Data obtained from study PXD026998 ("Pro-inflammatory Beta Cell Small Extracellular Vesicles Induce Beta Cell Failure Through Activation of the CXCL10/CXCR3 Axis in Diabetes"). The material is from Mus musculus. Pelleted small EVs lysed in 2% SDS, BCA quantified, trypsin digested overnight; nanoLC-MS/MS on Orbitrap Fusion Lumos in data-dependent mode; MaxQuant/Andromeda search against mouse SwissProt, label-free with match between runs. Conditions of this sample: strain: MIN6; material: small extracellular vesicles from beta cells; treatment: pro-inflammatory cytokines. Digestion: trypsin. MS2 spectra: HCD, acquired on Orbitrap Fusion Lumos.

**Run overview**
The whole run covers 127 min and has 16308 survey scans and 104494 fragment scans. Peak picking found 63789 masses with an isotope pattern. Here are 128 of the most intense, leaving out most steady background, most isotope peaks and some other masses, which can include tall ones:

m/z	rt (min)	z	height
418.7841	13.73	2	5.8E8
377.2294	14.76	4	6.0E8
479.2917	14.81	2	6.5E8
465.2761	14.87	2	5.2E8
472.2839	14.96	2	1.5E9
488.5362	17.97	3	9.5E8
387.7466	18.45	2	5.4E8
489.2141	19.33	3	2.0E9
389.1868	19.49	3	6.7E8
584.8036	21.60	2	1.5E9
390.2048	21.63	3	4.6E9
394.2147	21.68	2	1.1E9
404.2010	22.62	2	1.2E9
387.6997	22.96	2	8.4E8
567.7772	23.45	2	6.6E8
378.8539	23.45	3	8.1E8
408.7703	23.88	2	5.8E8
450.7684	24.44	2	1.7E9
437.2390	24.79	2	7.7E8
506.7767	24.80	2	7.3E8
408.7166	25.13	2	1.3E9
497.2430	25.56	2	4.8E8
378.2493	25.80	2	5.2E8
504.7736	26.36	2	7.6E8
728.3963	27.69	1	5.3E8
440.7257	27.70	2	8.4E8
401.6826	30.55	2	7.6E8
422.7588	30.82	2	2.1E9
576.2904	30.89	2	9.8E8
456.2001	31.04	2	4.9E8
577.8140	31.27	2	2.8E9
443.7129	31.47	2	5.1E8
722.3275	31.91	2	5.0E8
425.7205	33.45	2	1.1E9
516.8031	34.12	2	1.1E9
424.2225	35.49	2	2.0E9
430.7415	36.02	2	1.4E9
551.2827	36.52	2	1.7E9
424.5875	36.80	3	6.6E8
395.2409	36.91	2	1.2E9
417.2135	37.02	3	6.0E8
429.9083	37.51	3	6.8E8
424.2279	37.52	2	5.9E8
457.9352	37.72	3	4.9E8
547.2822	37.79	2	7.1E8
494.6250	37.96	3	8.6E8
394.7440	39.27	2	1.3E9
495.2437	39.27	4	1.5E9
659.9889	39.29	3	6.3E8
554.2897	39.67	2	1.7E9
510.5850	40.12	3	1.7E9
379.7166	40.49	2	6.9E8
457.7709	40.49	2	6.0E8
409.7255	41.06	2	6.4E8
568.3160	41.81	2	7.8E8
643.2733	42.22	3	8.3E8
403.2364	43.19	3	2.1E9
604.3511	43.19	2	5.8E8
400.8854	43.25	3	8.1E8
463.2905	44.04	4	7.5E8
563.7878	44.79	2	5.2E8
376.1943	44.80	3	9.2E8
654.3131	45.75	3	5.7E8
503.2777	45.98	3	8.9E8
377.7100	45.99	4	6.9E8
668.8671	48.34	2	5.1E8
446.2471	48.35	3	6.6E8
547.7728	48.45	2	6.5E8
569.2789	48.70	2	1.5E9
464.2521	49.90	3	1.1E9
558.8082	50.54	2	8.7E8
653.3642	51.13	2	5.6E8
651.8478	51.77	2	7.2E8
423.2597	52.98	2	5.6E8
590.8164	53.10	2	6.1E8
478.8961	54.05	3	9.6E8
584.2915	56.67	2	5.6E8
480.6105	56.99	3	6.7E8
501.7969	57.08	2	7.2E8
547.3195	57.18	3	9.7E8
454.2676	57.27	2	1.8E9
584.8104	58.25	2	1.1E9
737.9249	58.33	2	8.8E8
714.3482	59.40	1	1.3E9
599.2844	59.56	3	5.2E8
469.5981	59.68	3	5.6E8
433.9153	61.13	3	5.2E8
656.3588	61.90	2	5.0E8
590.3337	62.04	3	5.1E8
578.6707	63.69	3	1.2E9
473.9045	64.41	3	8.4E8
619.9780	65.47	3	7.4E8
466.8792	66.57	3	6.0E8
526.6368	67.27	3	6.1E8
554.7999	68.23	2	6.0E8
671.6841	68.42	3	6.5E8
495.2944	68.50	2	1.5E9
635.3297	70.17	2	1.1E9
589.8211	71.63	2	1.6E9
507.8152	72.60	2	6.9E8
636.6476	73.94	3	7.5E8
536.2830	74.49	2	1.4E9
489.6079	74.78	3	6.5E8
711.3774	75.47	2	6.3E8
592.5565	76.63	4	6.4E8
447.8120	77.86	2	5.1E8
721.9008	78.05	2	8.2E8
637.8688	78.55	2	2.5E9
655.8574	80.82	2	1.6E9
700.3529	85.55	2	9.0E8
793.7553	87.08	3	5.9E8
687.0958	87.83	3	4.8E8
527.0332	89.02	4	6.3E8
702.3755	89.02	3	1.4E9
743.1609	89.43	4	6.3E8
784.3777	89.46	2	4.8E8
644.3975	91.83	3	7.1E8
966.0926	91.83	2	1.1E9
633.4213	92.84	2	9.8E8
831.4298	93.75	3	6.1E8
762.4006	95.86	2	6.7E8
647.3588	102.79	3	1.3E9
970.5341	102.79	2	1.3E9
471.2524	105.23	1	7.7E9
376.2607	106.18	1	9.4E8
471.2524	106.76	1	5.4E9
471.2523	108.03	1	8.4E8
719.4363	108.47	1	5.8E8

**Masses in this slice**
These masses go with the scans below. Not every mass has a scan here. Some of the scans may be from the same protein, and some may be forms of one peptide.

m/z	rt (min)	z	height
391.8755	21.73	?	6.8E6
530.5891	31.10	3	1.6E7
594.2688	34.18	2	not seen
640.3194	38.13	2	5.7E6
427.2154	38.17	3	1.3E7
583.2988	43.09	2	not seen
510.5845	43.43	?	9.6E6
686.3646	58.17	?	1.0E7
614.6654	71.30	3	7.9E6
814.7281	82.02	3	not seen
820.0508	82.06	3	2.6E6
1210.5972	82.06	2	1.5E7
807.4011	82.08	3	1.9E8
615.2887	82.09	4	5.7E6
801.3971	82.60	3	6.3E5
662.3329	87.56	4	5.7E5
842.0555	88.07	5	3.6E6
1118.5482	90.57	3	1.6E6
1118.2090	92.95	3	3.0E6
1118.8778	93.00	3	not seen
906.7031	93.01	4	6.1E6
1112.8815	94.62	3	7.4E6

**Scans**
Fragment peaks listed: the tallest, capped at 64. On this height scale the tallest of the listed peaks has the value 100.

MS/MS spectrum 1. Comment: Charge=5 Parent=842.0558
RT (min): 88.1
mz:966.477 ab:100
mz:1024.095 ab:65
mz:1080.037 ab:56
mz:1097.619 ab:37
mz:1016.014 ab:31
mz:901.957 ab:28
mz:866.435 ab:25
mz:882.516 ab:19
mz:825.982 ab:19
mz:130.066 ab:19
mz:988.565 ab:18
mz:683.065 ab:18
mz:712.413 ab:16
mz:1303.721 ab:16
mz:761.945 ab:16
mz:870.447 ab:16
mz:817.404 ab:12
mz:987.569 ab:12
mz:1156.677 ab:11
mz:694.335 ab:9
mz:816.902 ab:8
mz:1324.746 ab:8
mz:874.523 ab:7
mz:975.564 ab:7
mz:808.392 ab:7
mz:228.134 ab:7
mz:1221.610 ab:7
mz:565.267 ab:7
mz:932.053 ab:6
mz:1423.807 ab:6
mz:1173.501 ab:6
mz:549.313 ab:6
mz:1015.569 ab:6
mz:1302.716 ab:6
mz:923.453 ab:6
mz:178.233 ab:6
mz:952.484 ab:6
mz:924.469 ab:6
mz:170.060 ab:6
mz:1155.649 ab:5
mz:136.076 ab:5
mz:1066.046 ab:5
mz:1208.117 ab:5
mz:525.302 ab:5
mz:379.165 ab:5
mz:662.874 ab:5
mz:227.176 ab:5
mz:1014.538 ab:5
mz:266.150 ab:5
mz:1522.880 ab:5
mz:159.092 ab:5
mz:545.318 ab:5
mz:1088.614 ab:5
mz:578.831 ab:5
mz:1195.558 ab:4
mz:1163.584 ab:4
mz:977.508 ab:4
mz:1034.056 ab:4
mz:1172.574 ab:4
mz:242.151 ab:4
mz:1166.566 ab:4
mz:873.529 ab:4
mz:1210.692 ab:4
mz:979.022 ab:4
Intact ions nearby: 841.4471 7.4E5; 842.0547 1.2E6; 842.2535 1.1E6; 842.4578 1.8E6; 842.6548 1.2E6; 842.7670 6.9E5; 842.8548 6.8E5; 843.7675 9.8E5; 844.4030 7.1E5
Peptide matches:
- VTGWGNRRETWTTSVAEVQPSVLQVVNLPLVERPVC(+57.02)K at M+1	90%
Annotated peaks:
1097.619: y9
549.313: y9^2
1210.692: y10
1324.746: y11
662.874: y11^2
1423.807: y12
712.413: y12^2
1522.880: y13
761.945: y13^2
825.982: y14^2
882.516: y15^2
932.053: y16^2
975.564: y17^2
1024.095: y18^2
683.065: y18^3
816.902: b14^2
866.435: b15^2
901.957: b16^2
966.477: b17^2
1016.014: b18^2
1080.037: b19^2
1221.610: b22^2
870.447: y7-NH3
1015.569: y18-NH3^2
808.392: b14-NH3^2
1163.584: b21-NH3^2
228.134: int(VQ)
242.151: int(LQ)
525.302: int(PSVLQ)
159.092: imm. W
817.404: b14^2+i

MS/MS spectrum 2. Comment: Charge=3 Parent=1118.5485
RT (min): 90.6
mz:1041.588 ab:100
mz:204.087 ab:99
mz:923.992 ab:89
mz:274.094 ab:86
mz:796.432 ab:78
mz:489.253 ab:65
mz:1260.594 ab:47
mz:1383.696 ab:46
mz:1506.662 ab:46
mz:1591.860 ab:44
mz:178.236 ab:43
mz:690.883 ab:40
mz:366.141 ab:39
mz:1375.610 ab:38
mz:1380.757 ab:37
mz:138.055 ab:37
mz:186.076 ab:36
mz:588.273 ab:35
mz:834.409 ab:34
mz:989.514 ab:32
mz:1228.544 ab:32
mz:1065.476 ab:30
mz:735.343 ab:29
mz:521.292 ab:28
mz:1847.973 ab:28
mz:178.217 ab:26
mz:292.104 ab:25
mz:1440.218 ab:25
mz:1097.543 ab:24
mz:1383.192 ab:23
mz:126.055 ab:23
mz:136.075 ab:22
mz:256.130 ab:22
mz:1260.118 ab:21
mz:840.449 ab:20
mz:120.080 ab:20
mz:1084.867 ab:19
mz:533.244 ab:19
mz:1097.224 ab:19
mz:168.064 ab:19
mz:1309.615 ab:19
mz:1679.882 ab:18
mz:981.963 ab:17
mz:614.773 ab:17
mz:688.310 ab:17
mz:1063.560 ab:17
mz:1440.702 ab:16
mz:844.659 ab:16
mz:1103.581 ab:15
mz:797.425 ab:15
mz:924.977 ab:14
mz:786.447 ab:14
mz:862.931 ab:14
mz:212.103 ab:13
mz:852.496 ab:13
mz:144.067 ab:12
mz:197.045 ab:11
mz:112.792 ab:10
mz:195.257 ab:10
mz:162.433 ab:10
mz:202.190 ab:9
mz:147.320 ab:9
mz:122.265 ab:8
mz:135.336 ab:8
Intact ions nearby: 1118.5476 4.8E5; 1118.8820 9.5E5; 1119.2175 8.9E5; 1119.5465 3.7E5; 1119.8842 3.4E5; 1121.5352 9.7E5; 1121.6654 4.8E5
Peptide matches:
- TPM(+15.99)EIFVC(+57.02)AYFMPASPNPELPDVKLPMNK at M+1	85%
Annotated peaks:
489.253: y4
1041.588: y9
521.292: y9^2
1380.757: y12
690.883: y12^2
1591.860: y14
796.432: y14^2
923.992: y17^2
989.514: y18^2
1260.118: y22^2
1383.192: y24^2
588.273: b5
735.343: b6
834.409: b7
1065.476: b9
1228.544: b10
1375.610: b11
1506.662: b12
212.103: int(PN)
256.130: int(PAS)
120.080: imm. F
136.075: imm. Y
1383.696: y24^2+i

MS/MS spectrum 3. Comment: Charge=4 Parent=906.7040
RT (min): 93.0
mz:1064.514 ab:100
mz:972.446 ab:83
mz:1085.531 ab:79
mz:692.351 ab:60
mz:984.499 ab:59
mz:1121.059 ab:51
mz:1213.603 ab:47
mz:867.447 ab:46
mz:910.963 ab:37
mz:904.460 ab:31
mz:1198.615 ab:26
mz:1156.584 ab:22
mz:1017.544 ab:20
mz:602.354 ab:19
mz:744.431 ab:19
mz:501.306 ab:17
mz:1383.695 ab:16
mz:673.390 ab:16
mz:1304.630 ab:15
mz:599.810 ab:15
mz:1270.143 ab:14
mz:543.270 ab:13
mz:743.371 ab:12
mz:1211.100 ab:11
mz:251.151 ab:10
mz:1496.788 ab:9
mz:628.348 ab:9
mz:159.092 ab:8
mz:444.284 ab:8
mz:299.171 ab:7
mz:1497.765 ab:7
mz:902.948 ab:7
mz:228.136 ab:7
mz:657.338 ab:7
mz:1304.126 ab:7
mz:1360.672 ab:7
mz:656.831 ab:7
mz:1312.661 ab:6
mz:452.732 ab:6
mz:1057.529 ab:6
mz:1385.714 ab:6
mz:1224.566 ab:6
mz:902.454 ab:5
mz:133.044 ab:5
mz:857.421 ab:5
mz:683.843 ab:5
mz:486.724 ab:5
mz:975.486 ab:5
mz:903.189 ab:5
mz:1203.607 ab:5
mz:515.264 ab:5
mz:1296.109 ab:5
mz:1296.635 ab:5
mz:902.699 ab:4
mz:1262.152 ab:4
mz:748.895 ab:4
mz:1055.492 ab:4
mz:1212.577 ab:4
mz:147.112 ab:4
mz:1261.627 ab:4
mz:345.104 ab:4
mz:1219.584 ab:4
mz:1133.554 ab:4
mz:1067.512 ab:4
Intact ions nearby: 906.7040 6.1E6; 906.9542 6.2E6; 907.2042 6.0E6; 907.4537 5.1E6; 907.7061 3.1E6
Peptide matches:
- HLYTLDGGDIINALC(+57.02)FSPNRYWLC(+57.02)AATGPSIK	99%
Source protein: Small ribosomal subunit protein RACK1 (Rack1, P68040)
Annotated peaks:
147.112: y1
444.284: y4
501.306: y5
602.354: y6
673.390: y7
744.431: y8
904.460: y9
452.732: y9^2
1017.544: y10
683.843: y12^2
867.447: y15^2
910.963: y16^2
984.499: y17^2
1064.514: y18^2
1121.059: y19^2
1156.584: y20^2
1213.603: y21^2
1270.143: y22^2
251.151: b2
515.264: b4
628.348: b5
743.371: b6
857.421: b8
972.446: b9
486.724: b9^2
1085.531: b10
543.270: b10^2
1198.615: b11
599.810: b11^2
1312.661: b12
656.831: b12^2
1383.695: b13
692.351: b13^2
1496.788: b14
748.895: b14^2
902.454: b16^2
1211.100: b21^2
1304.126: b22^2
1360.672: b23^2
975.486: y17-H2O^2
1261.627: y22-NH3^2
1067.512: b10-H2O
1057.529: a10
228.136: int(IN)
299.171: int(INA)
345.104: int(DGGD)
133.044: imm. C(cam)
159.092: imm. W
657.338: b12^2+i
902.948: b16^2+i
1304.630: b22^2+i

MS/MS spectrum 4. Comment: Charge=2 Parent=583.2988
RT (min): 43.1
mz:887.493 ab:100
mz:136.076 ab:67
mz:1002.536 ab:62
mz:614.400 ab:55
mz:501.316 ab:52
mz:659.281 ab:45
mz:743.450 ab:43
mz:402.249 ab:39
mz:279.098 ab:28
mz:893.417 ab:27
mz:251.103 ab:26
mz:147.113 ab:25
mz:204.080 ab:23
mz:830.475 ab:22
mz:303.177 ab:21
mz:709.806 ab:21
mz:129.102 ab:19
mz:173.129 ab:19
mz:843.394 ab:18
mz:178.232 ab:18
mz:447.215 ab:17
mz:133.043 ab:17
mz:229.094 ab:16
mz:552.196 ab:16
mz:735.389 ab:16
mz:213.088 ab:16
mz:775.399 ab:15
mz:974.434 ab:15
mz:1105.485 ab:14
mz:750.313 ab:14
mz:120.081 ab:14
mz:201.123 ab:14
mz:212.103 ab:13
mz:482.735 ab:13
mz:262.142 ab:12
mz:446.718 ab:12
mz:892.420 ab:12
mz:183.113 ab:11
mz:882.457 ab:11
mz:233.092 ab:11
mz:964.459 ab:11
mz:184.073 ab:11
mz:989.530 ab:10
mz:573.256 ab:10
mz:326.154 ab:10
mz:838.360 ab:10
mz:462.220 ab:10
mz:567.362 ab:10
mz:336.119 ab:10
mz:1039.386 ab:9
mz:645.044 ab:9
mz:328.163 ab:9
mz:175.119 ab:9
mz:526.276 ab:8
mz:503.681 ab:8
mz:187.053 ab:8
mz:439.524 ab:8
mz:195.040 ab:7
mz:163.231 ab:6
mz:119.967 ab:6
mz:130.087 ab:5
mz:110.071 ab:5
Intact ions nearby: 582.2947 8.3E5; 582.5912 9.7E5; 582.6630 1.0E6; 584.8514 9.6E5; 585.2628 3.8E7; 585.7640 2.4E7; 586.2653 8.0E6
Peptide matches:
- YDGSEIVVAGR	99%
Annotated peaks:
175.119: y1
303.177: y3
402.249: y4
501.316: y5
614.400: y6
743.450: y7
830.475: y8
887.493: y9
1002.536: y10
279.098: b2
336.119: b3
552.196: b5
251.103: a2
136.076: imm. Y

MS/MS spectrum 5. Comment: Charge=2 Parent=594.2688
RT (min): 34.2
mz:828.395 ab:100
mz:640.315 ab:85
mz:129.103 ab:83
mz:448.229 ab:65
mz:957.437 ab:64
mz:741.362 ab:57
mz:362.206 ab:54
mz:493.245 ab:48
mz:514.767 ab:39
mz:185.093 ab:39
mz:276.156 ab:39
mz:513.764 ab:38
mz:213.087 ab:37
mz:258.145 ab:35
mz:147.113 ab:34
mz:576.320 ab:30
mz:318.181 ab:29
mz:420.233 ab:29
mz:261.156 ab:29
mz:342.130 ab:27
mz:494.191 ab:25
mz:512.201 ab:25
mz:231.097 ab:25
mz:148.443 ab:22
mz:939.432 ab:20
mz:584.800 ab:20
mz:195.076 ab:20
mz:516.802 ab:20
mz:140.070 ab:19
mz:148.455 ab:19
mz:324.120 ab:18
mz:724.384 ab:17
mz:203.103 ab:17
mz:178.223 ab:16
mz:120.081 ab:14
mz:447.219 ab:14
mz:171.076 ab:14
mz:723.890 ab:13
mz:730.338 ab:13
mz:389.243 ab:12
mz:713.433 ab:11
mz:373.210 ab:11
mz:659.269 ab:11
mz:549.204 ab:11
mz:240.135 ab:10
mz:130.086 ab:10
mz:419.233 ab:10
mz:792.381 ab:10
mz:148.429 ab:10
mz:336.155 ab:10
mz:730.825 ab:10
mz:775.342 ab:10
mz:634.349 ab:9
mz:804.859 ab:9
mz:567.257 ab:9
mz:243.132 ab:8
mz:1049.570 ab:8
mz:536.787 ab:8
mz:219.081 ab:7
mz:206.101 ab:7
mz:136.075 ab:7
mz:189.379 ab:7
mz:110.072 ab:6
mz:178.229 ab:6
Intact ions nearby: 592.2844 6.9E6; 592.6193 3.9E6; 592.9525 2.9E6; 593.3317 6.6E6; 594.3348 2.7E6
Peptide matches:
- ETESTFMTNK	99%
Annotated peaks:
147.113: y1
261.156: y2
362.206: y3
493.245: y4
640.315: y5
741.362: y6
828.395: y7
957.437: y8
231.097: b2
129.103: y1-H2O
130.086: y1-NH3
939.432: y8-H2O
213.087: b2-H2O
342.130: b3-H2O
203.103: a2
336.155: int(STF)
120.081: imm. F

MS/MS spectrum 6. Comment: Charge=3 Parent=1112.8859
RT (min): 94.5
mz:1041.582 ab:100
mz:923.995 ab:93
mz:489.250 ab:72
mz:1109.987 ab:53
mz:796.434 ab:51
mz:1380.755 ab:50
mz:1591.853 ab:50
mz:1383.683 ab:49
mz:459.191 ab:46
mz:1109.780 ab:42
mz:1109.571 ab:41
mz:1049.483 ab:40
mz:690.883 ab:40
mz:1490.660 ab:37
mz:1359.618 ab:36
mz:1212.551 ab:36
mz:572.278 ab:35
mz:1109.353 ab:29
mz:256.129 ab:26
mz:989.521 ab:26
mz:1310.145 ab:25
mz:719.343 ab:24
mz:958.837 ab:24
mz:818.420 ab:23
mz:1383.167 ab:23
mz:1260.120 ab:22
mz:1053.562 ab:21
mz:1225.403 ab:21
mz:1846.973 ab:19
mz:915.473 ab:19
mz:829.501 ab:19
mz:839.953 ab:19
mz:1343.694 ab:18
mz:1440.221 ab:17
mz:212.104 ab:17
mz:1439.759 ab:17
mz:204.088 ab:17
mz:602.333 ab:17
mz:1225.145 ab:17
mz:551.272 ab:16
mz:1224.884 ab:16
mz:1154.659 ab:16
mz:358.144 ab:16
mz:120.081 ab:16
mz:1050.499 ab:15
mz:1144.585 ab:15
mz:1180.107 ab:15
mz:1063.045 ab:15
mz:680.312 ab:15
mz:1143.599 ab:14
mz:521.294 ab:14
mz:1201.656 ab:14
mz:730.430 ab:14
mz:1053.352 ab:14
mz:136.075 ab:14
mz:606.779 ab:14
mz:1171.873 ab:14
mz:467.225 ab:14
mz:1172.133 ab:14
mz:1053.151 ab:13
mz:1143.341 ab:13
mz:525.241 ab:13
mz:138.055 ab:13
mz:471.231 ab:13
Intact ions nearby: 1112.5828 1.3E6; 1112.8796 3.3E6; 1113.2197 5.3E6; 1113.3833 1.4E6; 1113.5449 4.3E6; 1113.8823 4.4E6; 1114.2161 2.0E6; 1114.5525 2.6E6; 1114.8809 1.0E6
Peptide matches:
- TPMEIFVC(+57.02)AYFMPASPNPELPDVKLPMNK	90%
- PTMEIFVC(+57.02)AYFMPASPNPELPDVKLPMNK	5%
The peaks leave doubt about the order of one residue pair.
Annotated peaks for the first candidate:
489.250: y4
602.333: y5
730.430: y6
829.501: y7
1041.582: y9
521.294: y9^2
1154.659: y10
1380.755: y12
690.883: y12^2
1591.853: y14
796.434: y14^2
839.953: y15^2
1846.973: y17
923.995: y17^2
989.521: y18^2
1063.045: y19^2
1144.585: y20^2
1180.107: y21^2
1260.120: y22^2
1383.167: y24^2
459.191: b4
572.278: b5
719.343: b6
818.420: b7
1049.483: b9
1212.551: b10
1359.618: b11
1490.660: b12
915.473: y17-NH3^2
212.104: int(PN)
256.129: int(PAS)
358.144: int(PME)
467.225: int(PASPN)
471.231: int(PMEI)
120.081: imm. F
136.075: imm. Y

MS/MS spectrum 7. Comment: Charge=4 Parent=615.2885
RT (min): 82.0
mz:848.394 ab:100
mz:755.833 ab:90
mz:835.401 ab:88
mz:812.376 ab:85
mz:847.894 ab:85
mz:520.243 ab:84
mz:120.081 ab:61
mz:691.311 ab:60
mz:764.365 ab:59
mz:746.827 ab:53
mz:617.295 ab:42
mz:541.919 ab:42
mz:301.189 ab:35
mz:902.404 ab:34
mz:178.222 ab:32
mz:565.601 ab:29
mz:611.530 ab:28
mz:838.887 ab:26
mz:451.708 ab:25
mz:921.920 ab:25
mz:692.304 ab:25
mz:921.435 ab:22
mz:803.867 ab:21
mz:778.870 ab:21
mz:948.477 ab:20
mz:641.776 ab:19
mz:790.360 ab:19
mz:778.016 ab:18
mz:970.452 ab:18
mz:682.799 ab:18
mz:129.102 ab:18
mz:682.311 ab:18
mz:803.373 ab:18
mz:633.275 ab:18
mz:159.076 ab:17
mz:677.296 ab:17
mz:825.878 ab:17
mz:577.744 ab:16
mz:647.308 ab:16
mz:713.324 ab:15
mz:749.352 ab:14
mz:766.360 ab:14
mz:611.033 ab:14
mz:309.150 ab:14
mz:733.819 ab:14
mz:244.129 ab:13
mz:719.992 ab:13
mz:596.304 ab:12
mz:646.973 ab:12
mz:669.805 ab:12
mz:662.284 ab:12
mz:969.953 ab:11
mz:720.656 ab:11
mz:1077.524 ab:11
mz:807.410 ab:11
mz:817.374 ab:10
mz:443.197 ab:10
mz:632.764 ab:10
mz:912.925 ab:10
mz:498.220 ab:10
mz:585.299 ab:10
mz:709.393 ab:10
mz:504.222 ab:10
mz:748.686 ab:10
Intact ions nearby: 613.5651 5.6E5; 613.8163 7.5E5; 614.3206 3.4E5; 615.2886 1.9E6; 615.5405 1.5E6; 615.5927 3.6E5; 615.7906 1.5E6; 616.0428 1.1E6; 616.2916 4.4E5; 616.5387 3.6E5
Peptide matches: no confident match

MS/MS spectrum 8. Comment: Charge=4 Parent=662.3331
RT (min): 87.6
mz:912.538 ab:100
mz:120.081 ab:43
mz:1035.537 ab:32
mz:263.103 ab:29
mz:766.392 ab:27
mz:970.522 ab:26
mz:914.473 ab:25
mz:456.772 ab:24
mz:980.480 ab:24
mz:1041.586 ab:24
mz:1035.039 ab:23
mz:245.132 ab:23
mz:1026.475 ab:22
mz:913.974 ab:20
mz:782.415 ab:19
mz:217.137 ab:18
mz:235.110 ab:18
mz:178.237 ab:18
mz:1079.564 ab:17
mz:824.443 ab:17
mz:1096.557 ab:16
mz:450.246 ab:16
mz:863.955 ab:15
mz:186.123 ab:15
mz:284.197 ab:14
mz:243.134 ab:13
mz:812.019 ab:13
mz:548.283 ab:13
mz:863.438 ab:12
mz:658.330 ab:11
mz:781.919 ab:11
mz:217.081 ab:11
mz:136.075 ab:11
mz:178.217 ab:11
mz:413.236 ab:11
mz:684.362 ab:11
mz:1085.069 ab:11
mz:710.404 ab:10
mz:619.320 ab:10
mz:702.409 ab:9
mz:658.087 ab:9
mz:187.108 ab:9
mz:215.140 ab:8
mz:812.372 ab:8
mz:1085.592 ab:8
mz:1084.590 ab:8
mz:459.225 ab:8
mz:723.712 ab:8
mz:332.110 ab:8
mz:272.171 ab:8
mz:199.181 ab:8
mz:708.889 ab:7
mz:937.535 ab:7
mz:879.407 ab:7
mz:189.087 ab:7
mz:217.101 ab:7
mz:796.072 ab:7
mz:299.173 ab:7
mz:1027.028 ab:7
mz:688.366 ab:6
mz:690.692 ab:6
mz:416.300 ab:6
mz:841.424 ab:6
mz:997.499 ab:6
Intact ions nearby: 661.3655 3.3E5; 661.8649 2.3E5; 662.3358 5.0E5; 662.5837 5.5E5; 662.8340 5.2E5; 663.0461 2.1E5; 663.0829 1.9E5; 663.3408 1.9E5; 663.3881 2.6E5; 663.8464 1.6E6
Peptide matches:
- FDTDVELTYFHNGGILNYMIRK	99%
Annotated peaks:
416.300: y3
710.404: y5
824.443: y6
937.535: y7
781.919: y13^2
913.974: y15^2
970.522: y16^2
1035.039: y17^2
263.103: b2
235.110: a2
284.197: int(GIL)
332.110: int(DTD)
120.081: imm. F
136.075: imm. Y
782.415: y13^2+i
914.473: y15^2+i
1035.537: y17^2+i

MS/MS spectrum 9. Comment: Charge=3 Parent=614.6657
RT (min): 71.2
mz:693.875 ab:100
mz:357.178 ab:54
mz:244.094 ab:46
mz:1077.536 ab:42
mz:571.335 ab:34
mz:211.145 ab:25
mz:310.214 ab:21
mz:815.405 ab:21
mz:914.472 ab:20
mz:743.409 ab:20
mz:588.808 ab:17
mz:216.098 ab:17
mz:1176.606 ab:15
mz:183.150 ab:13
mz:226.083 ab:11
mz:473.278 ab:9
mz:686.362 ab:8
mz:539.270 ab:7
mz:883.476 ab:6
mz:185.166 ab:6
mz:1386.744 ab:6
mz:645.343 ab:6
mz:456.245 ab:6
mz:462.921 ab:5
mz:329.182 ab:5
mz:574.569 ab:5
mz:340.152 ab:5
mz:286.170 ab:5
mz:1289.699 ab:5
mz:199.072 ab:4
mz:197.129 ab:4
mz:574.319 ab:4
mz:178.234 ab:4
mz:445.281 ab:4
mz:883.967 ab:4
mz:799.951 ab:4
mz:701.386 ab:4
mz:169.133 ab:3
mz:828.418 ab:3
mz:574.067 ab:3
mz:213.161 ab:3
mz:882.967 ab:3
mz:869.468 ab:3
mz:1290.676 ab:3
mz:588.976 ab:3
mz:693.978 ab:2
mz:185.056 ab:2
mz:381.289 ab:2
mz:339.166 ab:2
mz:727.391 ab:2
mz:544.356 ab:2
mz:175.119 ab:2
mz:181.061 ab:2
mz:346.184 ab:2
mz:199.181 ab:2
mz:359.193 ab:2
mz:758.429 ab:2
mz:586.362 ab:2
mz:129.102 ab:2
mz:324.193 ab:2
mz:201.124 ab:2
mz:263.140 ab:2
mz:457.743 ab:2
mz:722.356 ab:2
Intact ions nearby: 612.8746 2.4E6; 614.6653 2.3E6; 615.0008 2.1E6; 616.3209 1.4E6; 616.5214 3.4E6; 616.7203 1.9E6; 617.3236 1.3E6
Peptide matches:
- NELVPLVYVEDPKGNR	99%
Annotated peaks:
175.119: y1
346.184: y3
571.335: y5
286.170: y5^2
686.362: y6
815.405: y7
914.472: y8
457.743: y8^2
1077.536: y9
539.270: y9^2
1176.606: y10
588.808: y10^2
1289.699: y11
645.343: y11^2
1386.744: y12
693.875: y12^2
743.409: y13^2
799.951: y14^2
244.094: b2
357.178: b3
456.245: b4
226.083: b2-H2O
339.166: b3-H2O
340.152: b3-NH3
216.098: a2
329.182: a3
169.133: int(VP-CO)
183.150: int(PL-CO)
185.166: int(LV-CO)
197.129: int(VP)
211.145: int(PL)
213.161: int(LV)
263.140: int(VY)
310.214: int(LVP)
473.278: int(PLVY)
701.386: int(PLVYVE)

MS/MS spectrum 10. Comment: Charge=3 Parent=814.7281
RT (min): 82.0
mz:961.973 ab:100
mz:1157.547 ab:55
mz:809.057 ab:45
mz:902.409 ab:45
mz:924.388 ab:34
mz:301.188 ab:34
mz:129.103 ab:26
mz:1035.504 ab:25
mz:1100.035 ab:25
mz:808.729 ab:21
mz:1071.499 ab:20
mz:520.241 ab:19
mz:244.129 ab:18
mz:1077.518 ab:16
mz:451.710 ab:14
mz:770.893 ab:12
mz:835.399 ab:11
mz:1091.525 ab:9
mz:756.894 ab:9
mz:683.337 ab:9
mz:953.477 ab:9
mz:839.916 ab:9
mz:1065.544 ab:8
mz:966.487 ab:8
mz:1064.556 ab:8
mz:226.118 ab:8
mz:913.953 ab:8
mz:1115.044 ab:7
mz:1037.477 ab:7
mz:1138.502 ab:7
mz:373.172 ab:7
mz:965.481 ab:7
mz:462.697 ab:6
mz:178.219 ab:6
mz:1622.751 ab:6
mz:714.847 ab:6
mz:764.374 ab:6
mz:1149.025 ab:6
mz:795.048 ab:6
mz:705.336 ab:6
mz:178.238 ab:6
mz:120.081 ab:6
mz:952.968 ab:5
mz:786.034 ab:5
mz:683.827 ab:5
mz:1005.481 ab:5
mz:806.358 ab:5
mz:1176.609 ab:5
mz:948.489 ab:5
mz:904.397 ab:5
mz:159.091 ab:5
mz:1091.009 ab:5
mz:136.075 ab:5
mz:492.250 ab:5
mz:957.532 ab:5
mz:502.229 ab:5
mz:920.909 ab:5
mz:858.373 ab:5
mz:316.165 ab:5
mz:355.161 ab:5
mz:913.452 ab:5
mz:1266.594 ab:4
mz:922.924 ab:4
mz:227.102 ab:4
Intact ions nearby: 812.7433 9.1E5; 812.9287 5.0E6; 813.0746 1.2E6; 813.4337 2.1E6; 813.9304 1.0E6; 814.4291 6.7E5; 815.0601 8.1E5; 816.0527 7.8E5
Peptide matches:
- KDEFPFALEVQTLPQTC(+57.02)DGPK + a sodium ion in place of a proton (+21.982 Da) (site open)	90%
Annotated peaks:
301.188: y3
924.388: y8
462.697: y8^2
1037.477: y9
1138.502: y10
1266.594: y11
683.337: y12^2
839.916: y15^2
913.452: y16^2
961.973: y17^2
1035.504: y18^2
1100.035: y19^2
1157.547: y20^2
244.129: b2
373.172: b3
520.241: b4
764.374: b6
835.399: b7
948.489: b8
1077.518: b9
1176.609: b10
1071.499: b18^2
129.103: y1-H2O
952.968: y17-H2O^2
1091.525: y19-NH3^2
1149.025: y20-NH3^2
226.118: b2-H2O
227.102: b2-NH3
355.161: b3-H2O
502.229: b4-H2O
913.953: b16-H2O^2
1091.009: b19-H2O^2
492.250: a4
808.729: precursor-H2O^3
809.057: precursor-NH3^3
316.165: int(PFA)
120.081: imm. F
953.477: y17-H2O^2+i

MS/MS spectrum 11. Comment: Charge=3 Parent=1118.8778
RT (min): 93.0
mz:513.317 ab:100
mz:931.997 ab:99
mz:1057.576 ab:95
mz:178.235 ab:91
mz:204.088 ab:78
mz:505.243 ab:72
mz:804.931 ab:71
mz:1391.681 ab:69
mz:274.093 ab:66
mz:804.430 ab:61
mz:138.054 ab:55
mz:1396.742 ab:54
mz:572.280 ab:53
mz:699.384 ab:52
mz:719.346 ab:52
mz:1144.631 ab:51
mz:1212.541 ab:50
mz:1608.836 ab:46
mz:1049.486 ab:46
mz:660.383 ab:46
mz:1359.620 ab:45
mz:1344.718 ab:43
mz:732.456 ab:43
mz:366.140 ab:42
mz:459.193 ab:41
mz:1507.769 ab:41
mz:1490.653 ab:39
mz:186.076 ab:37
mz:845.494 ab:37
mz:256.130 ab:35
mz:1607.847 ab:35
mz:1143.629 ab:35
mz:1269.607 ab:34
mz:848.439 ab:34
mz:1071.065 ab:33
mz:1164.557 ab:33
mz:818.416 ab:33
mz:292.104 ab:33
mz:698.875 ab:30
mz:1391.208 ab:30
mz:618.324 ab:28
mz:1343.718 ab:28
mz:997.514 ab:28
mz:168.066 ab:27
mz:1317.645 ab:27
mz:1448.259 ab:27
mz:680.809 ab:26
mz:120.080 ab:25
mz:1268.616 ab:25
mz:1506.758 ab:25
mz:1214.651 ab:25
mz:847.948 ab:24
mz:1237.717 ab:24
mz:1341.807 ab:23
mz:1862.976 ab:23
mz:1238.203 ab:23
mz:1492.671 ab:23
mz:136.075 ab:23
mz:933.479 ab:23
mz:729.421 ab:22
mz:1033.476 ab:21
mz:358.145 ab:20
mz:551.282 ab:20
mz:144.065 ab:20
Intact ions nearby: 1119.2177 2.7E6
Peptide matches:
- TPMEIFVC(+57.02)AYFMPASPNPELPDVKLPM(+15.99)NK at M+2	95%
Annotated peaks:
505.243: y4
618.324: y5
845.494: y7
1057.576: y9
1396.742: y12
698.875: y12^2
1607.847: y14
804.430: y14^2
847.948: y15^2
1862.976: y17
931.997: y17^2
997.514: y18^2
1317.645: y23^2
459.193: b4
572.280: b5
719.346: b6
818.416: b7
1049.486: b9
1212.541: b10
1359.620: b11
1490.653: b12
256.130: int(PAS)
358.145: int(PME)
551.282: int(PNPEL)
120.080: imm. F
136.075: imm. Y
804.931: y14^2+i

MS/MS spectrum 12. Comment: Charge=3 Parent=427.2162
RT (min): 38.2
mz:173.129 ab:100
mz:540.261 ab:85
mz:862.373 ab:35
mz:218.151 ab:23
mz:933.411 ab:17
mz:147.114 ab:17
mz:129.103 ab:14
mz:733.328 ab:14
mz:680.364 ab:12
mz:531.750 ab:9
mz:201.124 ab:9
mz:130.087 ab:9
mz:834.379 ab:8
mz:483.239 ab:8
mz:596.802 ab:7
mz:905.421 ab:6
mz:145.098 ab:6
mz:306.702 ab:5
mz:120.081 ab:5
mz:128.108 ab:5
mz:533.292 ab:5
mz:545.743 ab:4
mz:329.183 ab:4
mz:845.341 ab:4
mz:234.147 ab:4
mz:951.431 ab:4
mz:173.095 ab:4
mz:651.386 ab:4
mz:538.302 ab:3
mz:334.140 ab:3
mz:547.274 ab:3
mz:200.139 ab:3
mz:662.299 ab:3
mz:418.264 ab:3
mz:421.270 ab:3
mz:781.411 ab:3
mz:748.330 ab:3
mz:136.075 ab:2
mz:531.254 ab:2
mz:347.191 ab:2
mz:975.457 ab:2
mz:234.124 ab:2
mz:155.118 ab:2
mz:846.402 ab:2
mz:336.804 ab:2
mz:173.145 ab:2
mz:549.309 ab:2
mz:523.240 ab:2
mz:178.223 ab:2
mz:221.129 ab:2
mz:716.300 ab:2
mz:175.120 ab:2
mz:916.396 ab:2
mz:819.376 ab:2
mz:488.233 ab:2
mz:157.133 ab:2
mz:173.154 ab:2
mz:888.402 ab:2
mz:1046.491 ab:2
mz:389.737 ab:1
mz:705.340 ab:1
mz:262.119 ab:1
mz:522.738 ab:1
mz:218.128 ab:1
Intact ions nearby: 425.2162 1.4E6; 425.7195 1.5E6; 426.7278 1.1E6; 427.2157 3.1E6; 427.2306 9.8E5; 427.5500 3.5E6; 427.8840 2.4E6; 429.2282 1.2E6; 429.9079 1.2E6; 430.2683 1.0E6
Peptide matches:
- SINFRDAEEAK	99%
Annotated peaks:
147.114: y1
218.151: y2
347.191: y3
547.274: y5
662.299: y6
483.239: y8^2
540.261: y9^2
596.802: y10^2
201.124: b2
531.750: b9^2
129.103: y1-H2O
130.087: y1-NH3
200.139: y2-H2O
329.183: y3-H2O
531.254: y9-H2O^2
522.738: b9-H2O^2
523.240: b9-NH3^2
173.129: a2
234.124: int(NF-CO)
262.119: int(NF)
120.081: imm. F

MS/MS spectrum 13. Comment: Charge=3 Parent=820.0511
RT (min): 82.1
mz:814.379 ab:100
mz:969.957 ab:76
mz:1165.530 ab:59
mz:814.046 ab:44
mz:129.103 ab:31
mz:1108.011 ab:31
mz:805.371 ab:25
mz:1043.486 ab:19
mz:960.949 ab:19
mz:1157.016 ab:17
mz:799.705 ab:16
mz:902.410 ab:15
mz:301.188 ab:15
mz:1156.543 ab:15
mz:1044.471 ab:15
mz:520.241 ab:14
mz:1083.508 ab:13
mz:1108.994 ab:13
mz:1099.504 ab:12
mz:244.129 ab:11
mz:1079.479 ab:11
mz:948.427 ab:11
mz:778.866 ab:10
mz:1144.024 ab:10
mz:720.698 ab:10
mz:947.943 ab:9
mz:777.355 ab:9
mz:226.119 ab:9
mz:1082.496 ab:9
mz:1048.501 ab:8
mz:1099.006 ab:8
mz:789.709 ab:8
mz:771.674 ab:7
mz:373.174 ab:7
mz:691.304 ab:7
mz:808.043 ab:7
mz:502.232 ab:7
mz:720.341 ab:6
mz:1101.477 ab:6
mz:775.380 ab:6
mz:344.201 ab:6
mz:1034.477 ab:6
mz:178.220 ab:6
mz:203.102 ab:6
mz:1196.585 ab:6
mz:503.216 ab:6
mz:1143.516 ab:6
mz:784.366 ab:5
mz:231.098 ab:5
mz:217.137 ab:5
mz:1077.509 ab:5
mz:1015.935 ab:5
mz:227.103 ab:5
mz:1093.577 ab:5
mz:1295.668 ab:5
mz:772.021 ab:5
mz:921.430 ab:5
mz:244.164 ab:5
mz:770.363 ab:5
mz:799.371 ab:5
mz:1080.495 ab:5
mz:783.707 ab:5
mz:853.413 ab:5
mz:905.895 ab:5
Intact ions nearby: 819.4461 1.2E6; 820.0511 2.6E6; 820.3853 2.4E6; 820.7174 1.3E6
Peptide matches: no confident match

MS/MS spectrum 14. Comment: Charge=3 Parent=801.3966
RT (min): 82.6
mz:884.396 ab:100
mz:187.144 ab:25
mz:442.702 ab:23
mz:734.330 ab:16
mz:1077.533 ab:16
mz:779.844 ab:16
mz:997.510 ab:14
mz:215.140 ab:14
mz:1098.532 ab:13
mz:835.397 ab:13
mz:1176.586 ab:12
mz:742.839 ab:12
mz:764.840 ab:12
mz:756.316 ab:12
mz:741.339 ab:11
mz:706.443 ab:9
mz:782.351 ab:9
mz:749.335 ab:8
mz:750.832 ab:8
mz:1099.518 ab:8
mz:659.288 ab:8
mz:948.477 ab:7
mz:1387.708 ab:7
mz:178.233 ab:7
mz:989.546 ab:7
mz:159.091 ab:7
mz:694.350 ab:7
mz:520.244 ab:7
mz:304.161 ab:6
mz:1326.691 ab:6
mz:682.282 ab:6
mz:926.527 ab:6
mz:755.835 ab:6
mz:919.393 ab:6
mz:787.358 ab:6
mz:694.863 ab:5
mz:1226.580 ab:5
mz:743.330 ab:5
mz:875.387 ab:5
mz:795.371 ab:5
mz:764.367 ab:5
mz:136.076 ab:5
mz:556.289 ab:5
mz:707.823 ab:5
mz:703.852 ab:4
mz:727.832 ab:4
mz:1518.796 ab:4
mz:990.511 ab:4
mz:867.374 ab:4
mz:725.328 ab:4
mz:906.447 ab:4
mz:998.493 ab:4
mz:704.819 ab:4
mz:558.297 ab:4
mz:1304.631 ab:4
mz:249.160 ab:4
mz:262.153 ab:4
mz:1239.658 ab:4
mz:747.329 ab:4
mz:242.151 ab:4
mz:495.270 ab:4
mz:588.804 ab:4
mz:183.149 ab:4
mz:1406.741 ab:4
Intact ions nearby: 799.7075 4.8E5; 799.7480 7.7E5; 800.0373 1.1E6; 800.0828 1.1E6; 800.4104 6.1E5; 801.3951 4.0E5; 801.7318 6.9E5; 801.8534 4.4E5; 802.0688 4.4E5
Peptide matches:
- KDEFPFALEVQTLPQT(-18.01)C(+57.02)DGPK	20%
- KDEFPFALEVQTLPQTC(+57.02)D(-18.01)GPK	20%
The site of the modification is ambiguous.
Annotated peaks for the first candidate:
659.288: y6
884.396: y8
442.702: y8^2
1098.532: y10
1226.580: y11
520.244: b4
764.367: b6
835.397: b7
948.477: b8
1077.533: b9
1176.586: b10
588.804: b10^2
1518.796: b13
867.374: y8-NH3
747.329: b6-NH3
1387.708: b12-H2O
694.350: b12-H2O^2
187.144: int(TL-CO)
215.140: int(TL)
558.297: int(PFALE)

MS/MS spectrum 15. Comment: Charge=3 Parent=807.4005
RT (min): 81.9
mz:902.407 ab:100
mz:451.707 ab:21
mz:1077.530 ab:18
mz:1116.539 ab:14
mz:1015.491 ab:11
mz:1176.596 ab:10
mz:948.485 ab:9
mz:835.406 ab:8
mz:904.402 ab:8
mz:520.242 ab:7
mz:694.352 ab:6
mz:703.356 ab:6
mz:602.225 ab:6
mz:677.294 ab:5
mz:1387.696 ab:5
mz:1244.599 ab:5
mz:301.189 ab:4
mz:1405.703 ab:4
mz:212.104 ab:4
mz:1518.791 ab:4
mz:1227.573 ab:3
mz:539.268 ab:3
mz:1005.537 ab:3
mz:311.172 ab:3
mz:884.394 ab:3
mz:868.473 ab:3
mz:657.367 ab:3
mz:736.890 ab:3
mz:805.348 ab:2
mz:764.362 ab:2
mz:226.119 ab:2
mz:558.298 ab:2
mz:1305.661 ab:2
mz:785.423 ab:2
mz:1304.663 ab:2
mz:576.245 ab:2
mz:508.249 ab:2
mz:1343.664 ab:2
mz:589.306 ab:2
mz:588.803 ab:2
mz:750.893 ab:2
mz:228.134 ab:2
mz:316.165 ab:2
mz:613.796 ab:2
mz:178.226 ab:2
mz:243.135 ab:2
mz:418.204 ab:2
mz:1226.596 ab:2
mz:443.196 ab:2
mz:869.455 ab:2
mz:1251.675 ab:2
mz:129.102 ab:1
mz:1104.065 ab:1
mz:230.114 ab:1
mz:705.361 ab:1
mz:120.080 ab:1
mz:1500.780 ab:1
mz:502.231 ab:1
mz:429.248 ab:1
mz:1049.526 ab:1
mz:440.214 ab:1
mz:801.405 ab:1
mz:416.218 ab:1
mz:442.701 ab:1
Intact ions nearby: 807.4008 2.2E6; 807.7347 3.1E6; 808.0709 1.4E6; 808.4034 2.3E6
Against scan 10, this peptide measures about 21.98 Da lighter. Recurring here: that scan's b4, b6, b7, b8, b9, b10 and y3. Moved by the same mass, divided by the ion's charge: that scan's y8 to 902.407, y8^2 to 451.707, y9 to 1015.491, y10 to 1116.539, y11 to 1244.599.
Peptide matches:
- KDEFPFALEVQTLPQTC(+57.02)DGPK	99%
Annotated peaks:
301.189: y3
416.218: y4
576.245: y5
677.294: y6
805.348: y7
902.407: y8
451.707: y8^2
1015.491: y9
508.249: y9^2
1116.539: y10
1244.599: y11
1343.664: y12
520.242: b4
764.362: b6
835.406: b7
418.204: b7^2
948.485: b8
1077.530: b9
539.268: b9^2
1176.596: b10
588.803: b10^2
1304.663: b11
1405.703: b12
703.356: b12^2
1518.791: b13
129.102: y1-H2O
884.394: y8-H2O
442.701: y8-H2O^2
443.196: y8-NH3^2
1226.596: y11-H2O
1227.573: y11-NH3
613.796: y11-H2O^2
226.119: b2-H2O
502.231: b4-H2O
1387.696: b12-H2O
694.352: b12-H2O^2
1500.780: b13-H2O
750.893: b13-H2O^2
1049.526: a9
212.104: int(QT-H2O)
228.134: int(VQ)
230.114: int(QT)
243.135: int(LE)
316.165: int(PFA)
429.248: int(PFAL)
602.225: int(PQTC(+57.02)D)
657.367: int(PFALEV)
120.080: imm. F
589.306: b10^2+i
1305.661: b11+i

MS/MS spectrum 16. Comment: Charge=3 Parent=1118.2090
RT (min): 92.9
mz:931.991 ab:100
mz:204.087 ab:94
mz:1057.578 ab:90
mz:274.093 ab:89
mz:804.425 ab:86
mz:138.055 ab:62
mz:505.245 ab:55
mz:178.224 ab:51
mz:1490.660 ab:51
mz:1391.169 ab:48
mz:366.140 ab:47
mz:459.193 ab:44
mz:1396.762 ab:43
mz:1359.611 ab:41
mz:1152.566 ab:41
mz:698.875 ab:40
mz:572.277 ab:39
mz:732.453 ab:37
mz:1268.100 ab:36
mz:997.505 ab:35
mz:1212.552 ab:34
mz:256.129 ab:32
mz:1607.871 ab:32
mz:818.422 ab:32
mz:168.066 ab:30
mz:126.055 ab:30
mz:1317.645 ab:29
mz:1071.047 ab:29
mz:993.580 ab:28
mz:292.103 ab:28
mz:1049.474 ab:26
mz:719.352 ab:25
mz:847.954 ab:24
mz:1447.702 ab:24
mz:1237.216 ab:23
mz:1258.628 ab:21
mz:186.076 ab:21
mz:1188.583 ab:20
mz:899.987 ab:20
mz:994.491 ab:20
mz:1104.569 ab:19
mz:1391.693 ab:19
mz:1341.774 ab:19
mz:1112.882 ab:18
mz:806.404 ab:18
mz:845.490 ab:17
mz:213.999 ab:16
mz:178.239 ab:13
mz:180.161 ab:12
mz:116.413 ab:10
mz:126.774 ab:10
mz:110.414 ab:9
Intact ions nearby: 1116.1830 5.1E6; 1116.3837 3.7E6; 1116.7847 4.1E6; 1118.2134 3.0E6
Relative to scan 6, this peptide measures about 15.97 Da heavier. Shared peaks include scan 6's b4, b5, b6, b7, b9, b10, b11 and b12. Shifted by that mass, divided by the ion's charge: scan 6's y12^2 to 698.875, y14^2 to 804.425, y15^2 to 847.954, y17^2 to 931.991, y18^2 to 997.505.
Peptide matches:
- TPMEIFVC(+57.02)AYFMPASPNPELPDVKLPM(+15.99)NK	98%
Annotated peaks:
505.245: y4
845.490: y7
1057.578: y9
1396.762: y12
698.875: y12^2
1607.871: y14
804.425: y14^2
847.954: y15^2
931.991: y17^2
997.505: y18^2
1071.047: y19^2
1152.566: y20^2
1268.100: y22^2
1317.645: y23^2
1391.169: y24^2
1447.702: y25^2
459.193: b4
572.277: b5
719.352: b6
818.422: b7
1049.474: b9
1212.552: b10
1359.611: b11
1490.660: b12
993.580: y9-CH4SO
899.987: y17-CH4SO^2
256.129: int(PAS)

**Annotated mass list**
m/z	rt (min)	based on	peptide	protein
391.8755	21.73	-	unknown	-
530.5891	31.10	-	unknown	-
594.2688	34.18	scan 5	ETESTFMTNK	-
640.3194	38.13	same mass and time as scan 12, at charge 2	SINFRDAEEAK	-
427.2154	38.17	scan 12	SINFRDAEEAK	-
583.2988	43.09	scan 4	YDGSEIVVAGR	-
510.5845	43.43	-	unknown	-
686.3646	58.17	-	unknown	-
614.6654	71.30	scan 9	NELVPLVYVEDPKGNR	-
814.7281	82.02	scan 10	KDEFPFALEVQTLPQTC(+57.02)DGPK, carrying a sodium ion in place of a proton (+21.982 Da) at an undetermined site	-
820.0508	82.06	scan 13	unknown	-
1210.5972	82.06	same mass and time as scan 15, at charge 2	KDEFPFALEVQTLPQTC(+57.02)DGPK	-
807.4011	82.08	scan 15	KDEFPFALEVQTLPQTC(+57.02)DGPK	-
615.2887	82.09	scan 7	unknown	-
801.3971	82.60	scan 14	KDEFPFALEVQTLPQT(-18.01)C(+57.02)DGPK (only a guess)	-
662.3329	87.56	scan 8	FDTDVELTYFHNGGILNYMIRK	-
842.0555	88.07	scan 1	VTGWGNRRETWTTSVAEVQPSVLQVVNLPLVERPVC(+57.02)K at M+1	-
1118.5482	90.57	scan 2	TPM(+15.99)EIFVC(+57.02)AYFMPASPNPELPDVKLPMNK at M+1	-
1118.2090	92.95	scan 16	TPMEIFVC(+57.02)AYFMPASPNPELPDVKLPM(+15.99)NK	-
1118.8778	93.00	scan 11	TPMEIFVC(+57.02)AYFMPASPNPELPDVKLPM(+15.99)NK at M+2	-
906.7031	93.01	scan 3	HLYTLDGGDIINALC(+57.02)FSPNRYWLC(+57.02)AATGPSIK	Rack1
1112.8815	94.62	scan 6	TPMEIFVC(+57.02)AYFMPASPNPELPDVKLPMNK	-